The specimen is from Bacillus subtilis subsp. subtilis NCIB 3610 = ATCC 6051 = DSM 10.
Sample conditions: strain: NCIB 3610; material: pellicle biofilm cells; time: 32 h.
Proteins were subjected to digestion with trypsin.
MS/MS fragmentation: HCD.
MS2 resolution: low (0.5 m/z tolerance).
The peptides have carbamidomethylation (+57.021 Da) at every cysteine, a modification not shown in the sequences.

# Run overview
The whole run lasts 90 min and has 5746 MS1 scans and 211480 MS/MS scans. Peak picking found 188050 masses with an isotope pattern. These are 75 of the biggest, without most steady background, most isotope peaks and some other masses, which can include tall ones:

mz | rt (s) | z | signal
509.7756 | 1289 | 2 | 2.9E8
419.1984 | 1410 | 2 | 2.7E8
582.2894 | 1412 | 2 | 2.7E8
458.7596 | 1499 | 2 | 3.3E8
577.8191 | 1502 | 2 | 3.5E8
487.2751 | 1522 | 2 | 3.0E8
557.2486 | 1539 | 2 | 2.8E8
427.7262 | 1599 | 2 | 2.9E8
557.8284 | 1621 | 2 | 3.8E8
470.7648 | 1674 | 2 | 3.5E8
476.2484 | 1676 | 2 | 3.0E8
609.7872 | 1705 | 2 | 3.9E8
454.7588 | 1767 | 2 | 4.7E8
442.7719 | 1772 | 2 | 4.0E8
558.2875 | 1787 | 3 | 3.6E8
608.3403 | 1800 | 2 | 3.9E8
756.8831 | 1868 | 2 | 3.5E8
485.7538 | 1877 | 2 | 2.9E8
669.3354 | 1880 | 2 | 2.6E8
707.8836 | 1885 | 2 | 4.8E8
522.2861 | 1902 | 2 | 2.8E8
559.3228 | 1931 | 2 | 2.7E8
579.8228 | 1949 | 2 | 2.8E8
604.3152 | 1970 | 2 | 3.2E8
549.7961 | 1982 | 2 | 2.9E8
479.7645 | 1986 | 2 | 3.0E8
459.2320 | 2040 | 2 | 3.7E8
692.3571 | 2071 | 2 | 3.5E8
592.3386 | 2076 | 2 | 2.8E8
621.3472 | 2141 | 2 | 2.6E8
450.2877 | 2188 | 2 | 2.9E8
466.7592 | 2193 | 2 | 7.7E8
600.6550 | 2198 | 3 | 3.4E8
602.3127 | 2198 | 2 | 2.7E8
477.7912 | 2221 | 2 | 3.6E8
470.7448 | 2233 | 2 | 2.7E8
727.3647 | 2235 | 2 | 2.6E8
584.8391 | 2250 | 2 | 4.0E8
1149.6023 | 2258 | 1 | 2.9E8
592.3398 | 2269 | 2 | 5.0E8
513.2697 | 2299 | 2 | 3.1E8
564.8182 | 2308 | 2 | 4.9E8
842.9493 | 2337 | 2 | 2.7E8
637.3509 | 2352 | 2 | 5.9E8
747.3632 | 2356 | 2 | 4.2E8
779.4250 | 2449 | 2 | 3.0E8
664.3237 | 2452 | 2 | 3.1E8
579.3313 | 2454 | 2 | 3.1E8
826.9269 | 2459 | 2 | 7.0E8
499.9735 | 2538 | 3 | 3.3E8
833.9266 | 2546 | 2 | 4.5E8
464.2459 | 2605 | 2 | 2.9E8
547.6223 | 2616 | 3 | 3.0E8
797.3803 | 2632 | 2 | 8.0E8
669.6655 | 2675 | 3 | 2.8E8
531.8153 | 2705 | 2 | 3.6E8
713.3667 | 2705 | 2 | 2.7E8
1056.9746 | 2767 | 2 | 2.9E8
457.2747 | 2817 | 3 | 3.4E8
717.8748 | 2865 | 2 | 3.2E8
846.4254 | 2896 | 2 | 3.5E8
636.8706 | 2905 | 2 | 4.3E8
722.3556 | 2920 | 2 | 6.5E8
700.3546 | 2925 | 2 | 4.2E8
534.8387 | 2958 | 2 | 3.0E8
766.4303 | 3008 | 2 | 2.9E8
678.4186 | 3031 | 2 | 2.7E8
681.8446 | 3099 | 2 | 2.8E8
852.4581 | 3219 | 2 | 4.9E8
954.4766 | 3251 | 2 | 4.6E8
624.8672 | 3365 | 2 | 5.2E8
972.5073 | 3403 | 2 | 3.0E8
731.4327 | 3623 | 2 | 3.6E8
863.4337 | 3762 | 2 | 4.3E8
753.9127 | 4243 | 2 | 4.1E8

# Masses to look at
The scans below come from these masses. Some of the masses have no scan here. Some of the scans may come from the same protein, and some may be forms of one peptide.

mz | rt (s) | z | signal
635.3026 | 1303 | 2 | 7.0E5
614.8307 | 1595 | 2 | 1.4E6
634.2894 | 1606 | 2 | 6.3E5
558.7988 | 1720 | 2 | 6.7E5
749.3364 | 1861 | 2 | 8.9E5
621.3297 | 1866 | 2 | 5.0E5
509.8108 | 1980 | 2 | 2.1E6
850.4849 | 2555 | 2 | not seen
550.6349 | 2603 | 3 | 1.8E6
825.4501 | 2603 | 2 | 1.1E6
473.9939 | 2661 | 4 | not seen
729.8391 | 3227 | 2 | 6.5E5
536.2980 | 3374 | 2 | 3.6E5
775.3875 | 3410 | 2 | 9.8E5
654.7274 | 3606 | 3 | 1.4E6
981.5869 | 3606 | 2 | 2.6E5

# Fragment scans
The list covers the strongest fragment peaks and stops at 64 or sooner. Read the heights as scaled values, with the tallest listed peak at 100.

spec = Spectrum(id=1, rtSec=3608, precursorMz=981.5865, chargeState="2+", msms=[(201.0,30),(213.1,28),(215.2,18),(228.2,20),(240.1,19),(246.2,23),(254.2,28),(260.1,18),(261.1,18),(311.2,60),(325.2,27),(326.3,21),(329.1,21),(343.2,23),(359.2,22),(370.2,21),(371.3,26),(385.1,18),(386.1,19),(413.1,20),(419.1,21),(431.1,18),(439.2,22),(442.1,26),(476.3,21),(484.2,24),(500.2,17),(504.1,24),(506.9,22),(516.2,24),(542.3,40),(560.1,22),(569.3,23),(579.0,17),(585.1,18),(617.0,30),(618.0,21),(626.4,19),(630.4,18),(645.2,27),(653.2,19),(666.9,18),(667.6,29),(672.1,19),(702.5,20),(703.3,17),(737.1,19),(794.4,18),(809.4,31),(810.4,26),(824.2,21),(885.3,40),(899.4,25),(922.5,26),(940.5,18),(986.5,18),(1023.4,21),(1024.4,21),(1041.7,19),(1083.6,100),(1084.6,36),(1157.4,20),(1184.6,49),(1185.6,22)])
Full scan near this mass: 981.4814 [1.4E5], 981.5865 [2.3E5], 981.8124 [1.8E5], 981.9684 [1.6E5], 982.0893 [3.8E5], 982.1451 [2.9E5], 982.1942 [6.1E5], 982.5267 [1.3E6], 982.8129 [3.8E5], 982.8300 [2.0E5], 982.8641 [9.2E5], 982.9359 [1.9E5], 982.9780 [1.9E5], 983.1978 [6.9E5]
Top hit: SLTEQLHITPLVASLLVK (0.99)
Source protein: Single-stranded-DNA-specific exonuclease RecJ (recJ, O32044)
Fragment annotation: 201.0 (b2) | 228.2 (y2-18) | 246.2 (y2) | 359.2 (y3) | 413.1 (b4-18) | 431.1 (b4) | 542.3 (b5-17 or y5-17) | 630.4 (y6) | 702.5 (y13^2 or b13^2) | 809.4 (b7) | 922.5 (b8) | 1023.4 (b9)

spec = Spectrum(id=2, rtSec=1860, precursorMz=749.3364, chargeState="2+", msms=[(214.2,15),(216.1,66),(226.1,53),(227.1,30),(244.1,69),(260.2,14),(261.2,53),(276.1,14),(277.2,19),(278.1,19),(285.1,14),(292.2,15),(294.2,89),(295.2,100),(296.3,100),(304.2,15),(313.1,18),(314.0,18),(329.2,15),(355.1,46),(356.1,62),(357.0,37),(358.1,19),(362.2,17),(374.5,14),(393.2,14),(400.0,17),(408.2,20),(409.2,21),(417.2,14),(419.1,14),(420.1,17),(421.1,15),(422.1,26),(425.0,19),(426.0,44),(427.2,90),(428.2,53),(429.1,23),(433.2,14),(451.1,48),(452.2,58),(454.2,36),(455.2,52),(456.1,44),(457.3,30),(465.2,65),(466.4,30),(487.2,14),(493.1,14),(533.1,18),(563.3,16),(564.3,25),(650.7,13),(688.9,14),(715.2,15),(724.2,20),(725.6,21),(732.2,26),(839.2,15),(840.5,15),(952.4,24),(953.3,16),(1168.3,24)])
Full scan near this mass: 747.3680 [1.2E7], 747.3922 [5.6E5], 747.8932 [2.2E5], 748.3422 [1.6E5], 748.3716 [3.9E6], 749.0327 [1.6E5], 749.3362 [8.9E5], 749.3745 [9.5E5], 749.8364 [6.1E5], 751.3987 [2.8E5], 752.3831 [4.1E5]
Top hit: NESSQLDCVGFNK (0.99)
Source protein: Single-stranded-DNA-specific exonuclease RecJ (recJ, O32044)
Fragment annotation: 216.1 (a2) | 226.1 (b2-18) | 244.1 (b2) | 261.2 (y2) | 313.1 (b3-18) | 314.0 (b3-17) | 400.0 (b4-18) | 408.2 (y3) | 420.1 (y7^2) | 465.2 (y4) | 564.3 (y5) | 724.2 (y6) | 839.2 (y7) | 952.4 (y8) | 953.3 (y8+i)

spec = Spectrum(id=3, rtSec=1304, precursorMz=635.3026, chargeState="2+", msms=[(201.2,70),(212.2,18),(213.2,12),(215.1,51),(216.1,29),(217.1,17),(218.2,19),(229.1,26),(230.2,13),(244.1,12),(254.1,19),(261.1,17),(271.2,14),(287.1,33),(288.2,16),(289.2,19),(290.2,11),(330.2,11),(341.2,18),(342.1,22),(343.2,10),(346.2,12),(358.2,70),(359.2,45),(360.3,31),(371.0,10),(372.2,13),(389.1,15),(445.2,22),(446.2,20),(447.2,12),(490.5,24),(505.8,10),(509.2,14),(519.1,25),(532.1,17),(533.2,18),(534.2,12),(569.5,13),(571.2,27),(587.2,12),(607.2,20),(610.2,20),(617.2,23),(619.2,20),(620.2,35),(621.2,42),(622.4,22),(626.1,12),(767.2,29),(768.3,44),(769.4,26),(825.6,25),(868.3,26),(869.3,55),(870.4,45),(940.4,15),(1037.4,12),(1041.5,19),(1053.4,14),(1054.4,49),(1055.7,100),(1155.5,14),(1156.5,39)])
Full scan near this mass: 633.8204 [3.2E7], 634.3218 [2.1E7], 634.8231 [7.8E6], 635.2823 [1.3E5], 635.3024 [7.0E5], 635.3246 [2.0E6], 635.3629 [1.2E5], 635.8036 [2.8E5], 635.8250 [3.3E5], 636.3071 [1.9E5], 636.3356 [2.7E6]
Top hit: DLTDSQTYQAK (0.99)
Source protein: Single-stranded-DNA-specific exonuclease RecJ (recJ, O32044)
Fragment annotation: 201.2 (a2) | 218.2 (y2) | 229.1 (b2) | 330.2 (b3) | 346.2 (y3) | 445.2 (b4) | 509.2 (y4) | 532.1 (b5) | 610.2 (y5) | 825.6 (y7) | 940.4 (y8) | 1041.5 (y9)

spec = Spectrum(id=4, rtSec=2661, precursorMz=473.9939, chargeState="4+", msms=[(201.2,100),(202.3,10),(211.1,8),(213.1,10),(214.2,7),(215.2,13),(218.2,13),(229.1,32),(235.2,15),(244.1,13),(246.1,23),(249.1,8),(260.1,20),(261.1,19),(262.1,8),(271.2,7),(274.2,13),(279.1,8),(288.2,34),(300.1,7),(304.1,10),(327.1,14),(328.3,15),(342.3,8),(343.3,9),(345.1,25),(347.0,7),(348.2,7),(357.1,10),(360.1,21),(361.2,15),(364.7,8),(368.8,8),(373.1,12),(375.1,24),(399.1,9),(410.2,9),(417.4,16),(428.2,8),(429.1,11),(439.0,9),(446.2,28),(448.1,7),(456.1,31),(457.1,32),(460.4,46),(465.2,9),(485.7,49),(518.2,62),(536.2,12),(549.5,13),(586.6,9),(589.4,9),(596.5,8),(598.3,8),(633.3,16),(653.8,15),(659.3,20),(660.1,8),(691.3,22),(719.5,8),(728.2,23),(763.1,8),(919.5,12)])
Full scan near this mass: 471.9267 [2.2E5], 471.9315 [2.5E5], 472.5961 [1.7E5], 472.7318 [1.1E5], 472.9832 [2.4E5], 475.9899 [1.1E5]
Top hit: DILPHFGGHPMAAGMTLK (0.99)
Source protein: Single-stranded-DNA-specific exonuclease RecJ (recJ, O32044)
Fragment annotation: 201.2 (a2) | 211.1 (b2-18) | 229.1 (b2) | 260.1 (y2) | 342.3 (b3) | 343.3 (y3-18) | 439.0 (b4) | 460.4 (y9^2) | 485.7 (y14^3) | 518.2 (y15^3) | 536.2 (b10^2) | 549.5 (y5) | 659.3 (y13^2) | 691.3 (y7) | 728.2 (y14^2) | 919.5 (y9)

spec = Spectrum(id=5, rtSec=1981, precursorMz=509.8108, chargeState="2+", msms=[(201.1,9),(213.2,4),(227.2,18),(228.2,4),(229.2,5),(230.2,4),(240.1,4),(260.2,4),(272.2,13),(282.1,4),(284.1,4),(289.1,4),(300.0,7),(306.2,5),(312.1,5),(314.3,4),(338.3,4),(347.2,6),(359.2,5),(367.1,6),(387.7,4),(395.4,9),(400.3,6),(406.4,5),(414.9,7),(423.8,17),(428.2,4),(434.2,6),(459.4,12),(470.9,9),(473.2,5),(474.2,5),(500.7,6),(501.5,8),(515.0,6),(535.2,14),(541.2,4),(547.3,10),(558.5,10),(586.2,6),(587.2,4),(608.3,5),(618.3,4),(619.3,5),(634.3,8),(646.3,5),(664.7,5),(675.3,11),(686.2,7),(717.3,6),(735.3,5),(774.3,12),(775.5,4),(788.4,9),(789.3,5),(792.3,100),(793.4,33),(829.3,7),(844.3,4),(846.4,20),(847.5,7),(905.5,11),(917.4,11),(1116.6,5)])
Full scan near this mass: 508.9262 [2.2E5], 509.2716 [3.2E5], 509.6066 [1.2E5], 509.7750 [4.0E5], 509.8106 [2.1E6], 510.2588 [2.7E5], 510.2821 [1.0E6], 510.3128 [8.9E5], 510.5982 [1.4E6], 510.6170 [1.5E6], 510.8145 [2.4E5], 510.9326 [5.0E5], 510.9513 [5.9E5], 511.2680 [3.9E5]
Top hit: LIGTVTSSLK (0.99)
Source protein: Uncharacterized protein YddM (yddM, P96650)
Fragment annotation: 227.2 (b2) | 260.2 (y2) | 284.1 (b3) | 347.2 (y3) | 367.1 (b4-18) | 434.2 (y4) | 500.7 (prec-18^2) | 535.2 (y5) | 634.3 (y6) | 717.3 (y7-18) | 735.3 (y7) | 774.3 (y8-18) | 775.5 (y8-18+i) | 792.3 (y8) | 793.4 (y8+i) | 905.5 (y9)

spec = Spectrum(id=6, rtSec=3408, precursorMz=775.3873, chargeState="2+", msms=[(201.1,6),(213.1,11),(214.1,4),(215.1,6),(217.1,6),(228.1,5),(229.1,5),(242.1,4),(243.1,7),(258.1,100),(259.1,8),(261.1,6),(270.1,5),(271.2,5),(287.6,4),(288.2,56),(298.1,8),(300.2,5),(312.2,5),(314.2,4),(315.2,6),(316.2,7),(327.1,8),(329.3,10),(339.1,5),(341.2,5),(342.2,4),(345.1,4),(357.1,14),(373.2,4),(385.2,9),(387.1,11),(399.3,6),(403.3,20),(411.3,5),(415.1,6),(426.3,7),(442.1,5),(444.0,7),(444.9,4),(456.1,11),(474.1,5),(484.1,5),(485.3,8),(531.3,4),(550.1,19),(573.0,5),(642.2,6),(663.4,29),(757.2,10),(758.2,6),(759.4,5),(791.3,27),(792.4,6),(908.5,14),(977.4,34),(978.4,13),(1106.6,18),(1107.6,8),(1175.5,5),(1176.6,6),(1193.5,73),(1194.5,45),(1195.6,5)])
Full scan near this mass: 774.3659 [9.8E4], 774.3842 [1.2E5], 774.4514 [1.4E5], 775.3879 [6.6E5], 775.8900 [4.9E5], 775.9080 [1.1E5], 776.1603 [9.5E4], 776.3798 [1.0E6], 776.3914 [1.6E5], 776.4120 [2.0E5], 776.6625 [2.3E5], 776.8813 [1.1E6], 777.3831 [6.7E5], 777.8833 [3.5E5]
Top hit: DAAVSEWQLFDLR (0.99)
Source protein: Single-stranded-DNA-specific exonuclease RecJ (recJ, O32044)
Fragment annotation: 258.1 (b3) | 270.1 (y2-18) | 288.2 (y2) | 329.3 (a4) | 339.1 (b4-18) | 357.1 (b4) | 385.2 (y3-18) | 387.1 (y6-18^2) | 403.3 (y3) | 426.3 (b5-18) | 444.0 (b5) | 550.1 (y4) | 663.4 (y5) | 791.3 (y6) | 792.4 (y6+i) | 977.4 (y7) | 978.4 (y7+i) | 1106.6 (y8) | 1107.6 (y8+i) | 1175.5 (y9-18) | 1176.6 (y9-17) | 1193.5 (y9) | 1194.5 (y9+i)

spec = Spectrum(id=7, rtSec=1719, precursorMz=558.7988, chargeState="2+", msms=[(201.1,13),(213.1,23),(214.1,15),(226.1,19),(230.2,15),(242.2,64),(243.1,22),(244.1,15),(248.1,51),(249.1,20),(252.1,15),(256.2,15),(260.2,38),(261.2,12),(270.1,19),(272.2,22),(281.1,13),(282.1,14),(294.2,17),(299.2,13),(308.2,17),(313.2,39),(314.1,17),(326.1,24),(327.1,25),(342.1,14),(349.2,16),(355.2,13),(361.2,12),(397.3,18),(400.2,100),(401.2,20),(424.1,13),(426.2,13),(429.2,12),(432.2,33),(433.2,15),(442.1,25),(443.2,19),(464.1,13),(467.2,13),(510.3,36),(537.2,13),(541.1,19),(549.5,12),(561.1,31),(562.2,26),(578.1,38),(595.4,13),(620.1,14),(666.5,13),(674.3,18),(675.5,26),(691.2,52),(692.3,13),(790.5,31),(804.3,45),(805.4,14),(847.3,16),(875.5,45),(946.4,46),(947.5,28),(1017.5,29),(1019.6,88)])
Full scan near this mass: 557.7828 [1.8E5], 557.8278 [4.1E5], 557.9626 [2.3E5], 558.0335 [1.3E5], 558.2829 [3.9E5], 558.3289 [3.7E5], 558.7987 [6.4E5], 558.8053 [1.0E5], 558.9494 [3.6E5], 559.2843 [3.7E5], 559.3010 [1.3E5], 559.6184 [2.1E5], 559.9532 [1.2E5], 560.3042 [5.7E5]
Top hit: VAAALLNDSDK (0.99)
Source protein: Uncharacterized protein YddM (yddM, P96650)
Fragment annotation: 242.2 (b3) | 313.2 (b4) | 349.2 (y3) | 426.2 (b5) | 464.1 (y4) | 578.1 (y5) | 674.3 (y6-17) | 691.2 (y6) | 692.3 (y6+i) | 804.3 (y7) | 805.4 (y7+i) | 875.5 (y8) | 946.4 (y9) | 947.5 (y9+i) | 1017.5 (y10)

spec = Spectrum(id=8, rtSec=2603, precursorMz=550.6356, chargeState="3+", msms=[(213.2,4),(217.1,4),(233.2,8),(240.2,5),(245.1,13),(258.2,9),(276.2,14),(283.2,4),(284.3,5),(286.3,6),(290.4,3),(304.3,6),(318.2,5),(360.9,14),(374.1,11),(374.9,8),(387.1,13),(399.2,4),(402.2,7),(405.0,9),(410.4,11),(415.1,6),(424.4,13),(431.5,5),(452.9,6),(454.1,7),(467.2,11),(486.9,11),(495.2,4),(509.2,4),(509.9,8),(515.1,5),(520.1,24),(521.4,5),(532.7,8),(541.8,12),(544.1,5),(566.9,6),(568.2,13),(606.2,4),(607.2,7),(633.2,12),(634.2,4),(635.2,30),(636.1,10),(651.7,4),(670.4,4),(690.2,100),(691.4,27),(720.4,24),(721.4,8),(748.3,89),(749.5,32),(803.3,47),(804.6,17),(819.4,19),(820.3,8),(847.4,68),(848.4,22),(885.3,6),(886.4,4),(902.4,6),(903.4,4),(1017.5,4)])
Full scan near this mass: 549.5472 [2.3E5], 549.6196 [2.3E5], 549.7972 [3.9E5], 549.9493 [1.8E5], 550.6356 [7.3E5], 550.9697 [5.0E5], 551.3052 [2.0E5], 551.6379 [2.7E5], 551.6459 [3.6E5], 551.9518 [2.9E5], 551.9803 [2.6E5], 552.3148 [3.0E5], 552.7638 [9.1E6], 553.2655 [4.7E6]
Top hit: FYRPAIVLGIDEEK (0.99)
Source protein: Single-stranded-DNA-specific exonuclease RecJ (recJ, O32044)
Fragment annotation: 258.2 (y2-18) | 276.2 (y2) | 318.2 (b5^2) | 387.1 (y3-18) | 402.2 (y7^2) | 405.0 (y3) | 424.4 (b7^2) | 467.2 (b3) | 509.2 (b9^2) | 520.1 (y4) | 607.2 (a5) | 633.2 (y5) | 634.2 (y5+i) | 635.2 (b5) | 636.1 (b5+i) | 670.4 (y12^2) | 690.2 (y6) | 691.4 (y6+i) | 720.4 (a6) | 748.3 (b6) | 749.5 (b6+i) | 803.3 (y7) | 847.4 (b7) | 848.4 (b7+i) | 885.3 (y8-17) | 886.4 (y8-17+i) | 902.4 (y8) | 903.4 (y8+i) | 1017.5 (b9)

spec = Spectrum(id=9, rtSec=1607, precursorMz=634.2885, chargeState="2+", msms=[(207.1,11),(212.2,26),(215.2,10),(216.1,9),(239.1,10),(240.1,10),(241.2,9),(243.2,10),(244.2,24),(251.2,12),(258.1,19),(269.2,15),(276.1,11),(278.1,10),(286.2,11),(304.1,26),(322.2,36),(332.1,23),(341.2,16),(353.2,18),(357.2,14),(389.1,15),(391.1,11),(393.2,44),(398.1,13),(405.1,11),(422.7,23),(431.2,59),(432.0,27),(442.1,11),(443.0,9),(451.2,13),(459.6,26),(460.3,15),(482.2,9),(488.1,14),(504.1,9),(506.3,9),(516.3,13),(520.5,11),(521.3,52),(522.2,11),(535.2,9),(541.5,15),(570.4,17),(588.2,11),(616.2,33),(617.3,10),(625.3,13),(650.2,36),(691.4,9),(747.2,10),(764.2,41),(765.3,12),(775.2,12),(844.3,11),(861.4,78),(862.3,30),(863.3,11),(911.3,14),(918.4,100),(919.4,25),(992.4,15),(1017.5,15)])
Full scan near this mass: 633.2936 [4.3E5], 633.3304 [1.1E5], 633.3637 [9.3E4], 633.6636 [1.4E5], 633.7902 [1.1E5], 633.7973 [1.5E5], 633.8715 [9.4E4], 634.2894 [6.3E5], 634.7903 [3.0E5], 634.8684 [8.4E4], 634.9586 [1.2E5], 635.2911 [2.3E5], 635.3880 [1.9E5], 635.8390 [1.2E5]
Top hit: EGYGPNEQAFR (0.99)
Source protein: Single-stranded-DNA-specific exonuclease RecJ (recJ, O32044)
Fragment annotation: 322.2 (y2) | 332.1 (b3-18) | 389.1 (b4-18) | 393.2 (y3) | 431.2 (y7^2) | 504.1 (b5) | 521.3 (y4) | 522.2 (y4+i) | 625.3 (prec-18^2) | 650.2 (y5) | 747.2 (b7) | 764.2 (y6) | 765.3 (y6+i) | 861.4 (y7) | 862.3 (y7+i) | 918.4 (y8) | 919.4 (y8+i)

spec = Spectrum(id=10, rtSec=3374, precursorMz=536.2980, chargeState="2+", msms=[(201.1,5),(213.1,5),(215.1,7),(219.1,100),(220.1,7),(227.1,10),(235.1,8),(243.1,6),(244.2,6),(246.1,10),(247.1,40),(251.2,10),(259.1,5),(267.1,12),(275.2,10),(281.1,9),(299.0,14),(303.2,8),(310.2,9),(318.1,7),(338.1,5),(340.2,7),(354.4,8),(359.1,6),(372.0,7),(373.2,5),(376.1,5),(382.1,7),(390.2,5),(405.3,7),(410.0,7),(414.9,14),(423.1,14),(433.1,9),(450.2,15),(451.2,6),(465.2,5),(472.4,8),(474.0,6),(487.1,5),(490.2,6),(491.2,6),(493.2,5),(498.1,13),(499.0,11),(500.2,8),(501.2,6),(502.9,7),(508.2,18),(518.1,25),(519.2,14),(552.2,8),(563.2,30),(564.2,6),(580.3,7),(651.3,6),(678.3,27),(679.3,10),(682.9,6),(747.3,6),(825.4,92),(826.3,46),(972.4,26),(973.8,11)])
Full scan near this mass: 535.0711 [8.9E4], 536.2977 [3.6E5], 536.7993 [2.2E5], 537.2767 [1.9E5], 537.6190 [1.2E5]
Top hit: VFFDLGFVK (0.99)
Source protein: Single-stranded-DNA-specific exonuclease RecJ (recJ, O32044)
Fragment annotation: 219.1 (a2) | 246.1 (y2) | 247.1 (b2) | 450.2 (y4) | 491.2 (b4-18) | 563.2 (y5) | 564.2 (y5+i) | 651.3 (a6) | 678.3 (y6) | 679.3 (b6) | 825.4 (y7) | 972.4 (y8)

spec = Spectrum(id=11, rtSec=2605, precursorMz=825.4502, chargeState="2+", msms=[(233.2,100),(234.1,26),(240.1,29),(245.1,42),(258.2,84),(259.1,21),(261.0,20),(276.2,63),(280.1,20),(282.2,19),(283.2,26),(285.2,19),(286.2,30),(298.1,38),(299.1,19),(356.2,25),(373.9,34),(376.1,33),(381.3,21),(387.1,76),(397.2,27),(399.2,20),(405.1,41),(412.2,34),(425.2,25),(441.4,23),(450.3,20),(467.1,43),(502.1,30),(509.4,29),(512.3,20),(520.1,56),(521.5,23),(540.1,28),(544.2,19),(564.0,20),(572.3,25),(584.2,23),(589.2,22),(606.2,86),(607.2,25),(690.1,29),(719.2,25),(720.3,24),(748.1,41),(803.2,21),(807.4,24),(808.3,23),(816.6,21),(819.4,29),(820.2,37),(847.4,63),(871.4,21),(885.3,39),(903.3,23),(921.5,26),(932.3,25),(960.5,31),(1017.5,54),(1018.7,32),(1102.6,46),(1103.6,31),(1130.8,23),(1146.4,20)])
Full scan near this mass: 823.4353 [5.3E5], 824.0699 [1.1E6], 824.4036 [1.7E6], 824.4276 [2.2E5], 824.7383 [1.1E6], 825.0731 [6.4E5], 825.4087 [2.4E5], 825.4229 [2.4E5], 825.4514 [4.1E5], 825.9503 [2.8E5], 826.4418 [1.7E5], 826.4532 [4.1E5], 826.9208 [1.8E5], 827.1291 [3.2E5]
Same neutral mass as scan 8, in a different charge state and at about the same time. The peaks in common include that scan's b7, b9, b9^2, y2, y3, y4, y6 and y7.
Top hit: FYRPAIVLGIDEEK (0.99)
Source protein: Single-stranded-DNA-specific exonuclease RecJ (recJ, O32044)
Fragment annotation: 276.2 (y2) | 405.1 (y3) | 467.1 (b3) | 509.4 (b9^2) | 520.1 (y4) | 690.1 (y6) | 803.2 (y7) | 816.6 (prec-18^2) | 819.4 (a7) | 847.4 (b7) | 960.5 (b8) | 1017.5 (b9)

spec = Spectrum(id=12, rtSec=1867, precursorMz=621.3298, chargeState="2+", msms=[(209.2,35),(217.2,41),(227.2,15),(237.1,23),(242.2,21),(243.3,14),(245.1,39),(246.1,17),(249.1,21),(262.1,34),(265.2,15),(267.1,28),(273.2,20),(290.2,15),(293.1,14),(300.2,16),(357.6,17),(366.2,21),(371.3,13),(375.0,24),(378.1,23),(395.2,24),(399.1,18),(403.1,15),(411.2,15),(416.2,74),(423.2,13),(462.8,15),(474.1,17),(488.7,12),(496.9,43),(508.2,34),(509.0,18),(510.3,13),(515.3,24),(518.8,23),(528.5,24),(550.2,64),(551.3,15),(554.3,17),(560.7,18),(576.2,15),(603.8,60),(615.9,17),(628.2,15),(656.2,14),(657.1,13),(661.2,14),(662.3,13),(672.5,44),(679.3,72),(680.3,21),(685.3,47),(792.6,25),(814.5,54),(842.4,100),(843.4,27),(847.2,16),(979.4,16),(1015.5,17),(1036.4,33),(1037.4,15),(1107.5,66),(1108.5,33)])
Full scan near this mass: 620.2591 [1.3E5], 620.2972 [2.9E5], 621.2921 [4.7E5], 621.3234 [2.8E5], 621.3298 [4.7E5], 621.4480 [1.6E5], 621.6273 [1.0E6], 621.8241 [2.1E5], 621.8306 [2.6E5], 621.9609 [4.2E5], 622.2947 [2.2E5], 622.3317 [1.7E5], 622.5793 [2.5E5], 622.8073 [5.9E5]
Top hit: GELQEGIVPGSR (0.99)
Source protein: Single-stranded-DNA-specific exonuclease RecJ (recJ, O32044)
Fragment annotation: 245.1 (y2-17) | 262.1 (y2) | 300.2 (b3) | 411.2 (b4-17) | 416.2 (y4) | 515.3 (y5) | 528.5 (y10^2) | 628.2 (y6) | 685.3 (y7) | 814.5 (y8)

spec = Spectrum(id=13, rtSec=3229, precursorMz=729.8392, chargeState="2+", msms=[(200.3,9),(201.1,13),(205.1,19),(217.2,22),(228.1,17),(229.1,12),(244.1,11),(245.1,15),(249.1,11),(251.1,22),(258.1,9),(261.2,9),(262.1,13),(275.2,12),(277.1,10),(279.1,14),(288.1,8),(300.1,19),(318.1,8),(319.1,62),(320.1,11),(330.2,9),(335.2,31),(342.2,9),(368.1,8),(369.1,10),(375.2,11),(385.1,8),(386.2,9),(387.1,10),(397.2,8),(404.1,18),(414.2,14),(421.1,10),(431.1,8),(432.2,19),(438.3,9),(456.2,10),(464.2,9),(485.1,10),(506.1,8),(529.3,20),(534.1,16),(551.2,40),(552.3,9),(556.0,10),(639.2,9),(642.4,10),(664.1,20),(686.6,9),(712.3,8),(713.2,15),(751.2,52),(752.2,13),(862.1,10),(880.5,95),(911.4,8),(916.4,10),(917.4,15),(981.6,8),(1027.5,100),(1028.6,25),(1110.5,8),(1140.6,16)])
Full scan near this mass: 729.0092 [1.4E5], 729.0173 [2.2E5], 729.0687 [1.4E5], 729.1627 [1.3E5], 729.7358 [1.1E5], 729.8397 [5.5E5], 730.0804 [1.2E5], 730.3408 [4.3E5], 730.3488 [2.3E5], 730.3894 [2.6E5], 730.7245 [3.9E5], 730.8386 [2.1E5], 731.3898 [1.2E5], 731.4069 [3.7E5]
Top hit: GFNLFESLSECR (0.99)
Source protein: Single-stranded-DNA-specific exonuclease RecJ (recJ, O32044)
Fragment annotation: 205.1 (b2) | 318.1 (y2-17) | 319.1 (b3) | 335.2 (y2) | 404.1 (a4) | 414.2 (b4-18) | 432.2 (b4) | 464.2 (y3) | 534.1 (y4-17) | 551.2 (y4) | 552.3 (y4+i) | 751.2 (y6) | 752.2 (y6+i) | 880.5 (y7) | 1027.5 (y8) | 1028.6 (y8+i) | 1140.6 (y9)

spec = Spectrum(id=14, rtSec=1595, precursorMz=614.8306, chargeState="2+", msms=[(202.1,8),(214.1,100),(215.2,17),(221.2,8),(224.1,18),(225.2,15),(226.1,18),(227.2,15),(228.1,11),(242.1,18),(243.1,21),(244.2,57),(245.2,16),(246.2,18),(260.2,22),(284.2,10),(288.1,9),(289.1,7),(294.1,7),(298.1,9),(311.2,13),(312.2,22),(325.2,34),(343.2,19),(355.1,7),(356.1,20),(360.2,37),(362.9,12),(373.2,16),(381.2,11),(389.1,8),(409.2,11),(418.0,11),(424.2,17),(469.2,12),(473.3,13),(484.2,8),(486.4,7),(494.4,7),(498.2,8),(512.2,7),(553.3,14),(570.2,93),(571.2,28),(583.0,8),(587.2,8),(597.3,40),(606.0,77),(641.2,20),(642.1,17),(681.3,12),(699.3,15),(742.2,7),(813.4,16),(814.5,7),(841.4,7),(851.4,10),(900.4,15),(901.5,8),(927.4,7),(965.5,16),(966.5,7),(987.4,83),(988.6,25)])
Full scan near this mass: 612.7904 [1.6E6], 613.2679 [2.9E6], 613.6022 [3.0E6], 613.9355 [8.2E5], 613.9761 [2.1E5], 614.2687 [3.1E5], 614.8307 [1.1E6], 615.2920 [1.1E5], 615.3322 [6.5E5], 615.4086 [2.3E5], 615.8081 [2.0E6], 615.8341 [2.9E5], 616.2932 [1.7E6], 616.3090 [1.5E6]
Top hit: QISSNEPINVK (0.99)
Source protein: Uncharacterized protein YddM (yddM, P96650)
Fragment annotation: 214.1 (a2) | 224.1 (b2-18) | 242.1 (b2) | 246.2 (y2) | 312.2 (b3-17) | 343.2 (y3-17) | 360.2 (y3) | 473.3 (y4) | 494.4 (y9^2) | 512.2 (b5-18) | 570.2 (y5) | 571.2 (y5+i) | 606.0 (prec-18^2) | 641.2 (b6-18) | 699.3 (y6) | 813.4 (y7) | 814.5 (y7+i) | 841.4 (a8) | 851.4 (b8-18) | 900.4 (y8) | 901.5 (y8+i) | 965.5 (b9-18) | 987.4 (y9) | 988.6 (y9+i)

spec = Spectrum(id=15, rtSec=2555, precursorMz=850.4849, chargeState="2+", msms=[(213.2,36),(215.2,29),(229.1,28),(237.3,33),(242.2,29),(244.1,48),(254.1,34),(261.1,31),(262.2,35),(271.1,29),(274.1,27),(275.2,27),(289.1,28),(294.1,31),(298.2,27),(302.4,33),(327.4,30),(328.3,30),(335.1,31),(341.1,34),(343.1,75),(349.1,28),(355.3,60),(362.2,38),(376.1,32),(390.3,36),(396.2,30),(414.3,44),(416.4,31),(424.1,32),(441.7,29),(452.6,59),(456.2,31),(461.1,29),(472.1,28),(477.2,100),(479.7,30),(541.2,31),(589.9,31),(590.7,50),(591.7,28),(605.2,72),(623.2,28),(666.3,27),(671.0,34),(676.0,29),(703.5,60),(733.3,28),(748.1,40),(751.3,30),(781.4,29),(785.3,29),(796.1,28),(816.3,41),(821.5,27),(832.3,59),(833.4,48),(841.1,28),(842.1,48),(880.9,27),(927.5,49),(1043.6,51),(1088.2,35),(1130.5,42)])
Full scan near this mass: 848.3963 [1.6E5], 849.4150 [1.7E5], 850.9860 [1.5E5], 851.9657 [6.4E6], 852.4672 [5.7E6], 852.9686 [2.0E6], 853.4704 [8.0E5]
Top hit: IVENNSVQLLITTQK (0.99)
Source protein: Uncharacterized protein YddM (yddM, P96650)
Fragment annotation: 213.2 (b2) | 376.1 (y3) | 456.2 (b4) | 477.2 (y4) | 623.2 (y11^2) | 703.5 (y6) | 816.3 (y7) | 1043.6 (y9) | 1130.5 (y10)

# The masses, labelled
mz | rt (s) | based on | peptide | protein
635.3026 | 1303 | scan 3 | DLTDSQTYQAK | recJ
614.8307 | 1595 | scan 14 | QISSNEPINVK | yddM
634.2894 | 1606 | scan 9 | EGYGPNEQAFR | recJ
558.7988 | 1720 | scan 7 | VAAALLNDSDK | yddM
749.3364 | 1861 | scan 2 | NESSQLDCVGFNK | recJ
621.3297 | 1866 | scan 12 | GELQEGIVPGSR | recJ
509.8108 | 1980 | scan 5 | LIGTVTSSLK | yddM
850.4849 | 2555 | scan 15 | IVENNSVQLLITTQK | yddM
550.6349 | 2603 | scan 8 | FYRPAIVLGIDEEK | recJ
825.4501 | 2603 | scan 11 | FYRPAIVLGIDEEK | recJ
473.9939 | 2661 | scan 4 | DILPHFGGHPMAAGMTLK | recJ
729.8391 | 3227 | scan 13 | GFNLFESLSECR | recJ
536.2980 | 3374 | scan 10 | VFFDLGFVK | recJ
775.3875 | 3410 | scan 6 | DAAVSEWQLFDLR | recJ
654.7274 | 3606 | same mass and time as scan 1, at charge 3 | SLTEQLHITPLVASLLVK | recJ
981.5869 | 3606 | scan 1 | SLTEQLHITPLVASLLVK | recJ

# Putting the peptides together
- Scans 1, 2, 3, 4, 6, 8, 9, 10, 11, 12 and 13: 10 peptides of Single-stranded-DNA-specific exonuclease RecJ (recJ, O32044). These scans cover residues 20-37, 121-131, 369-382, 394-423, 511-535, 559-571, 713-721 and 737-747 of its 786 residues.
- Scans 5, 7, 14 and 15: 4 peptides of Uncharacterized protein YddM (yddM, P96650). These scans cover residues 80-90, 109-123, 275-284 and 301-311 of its 313 residues.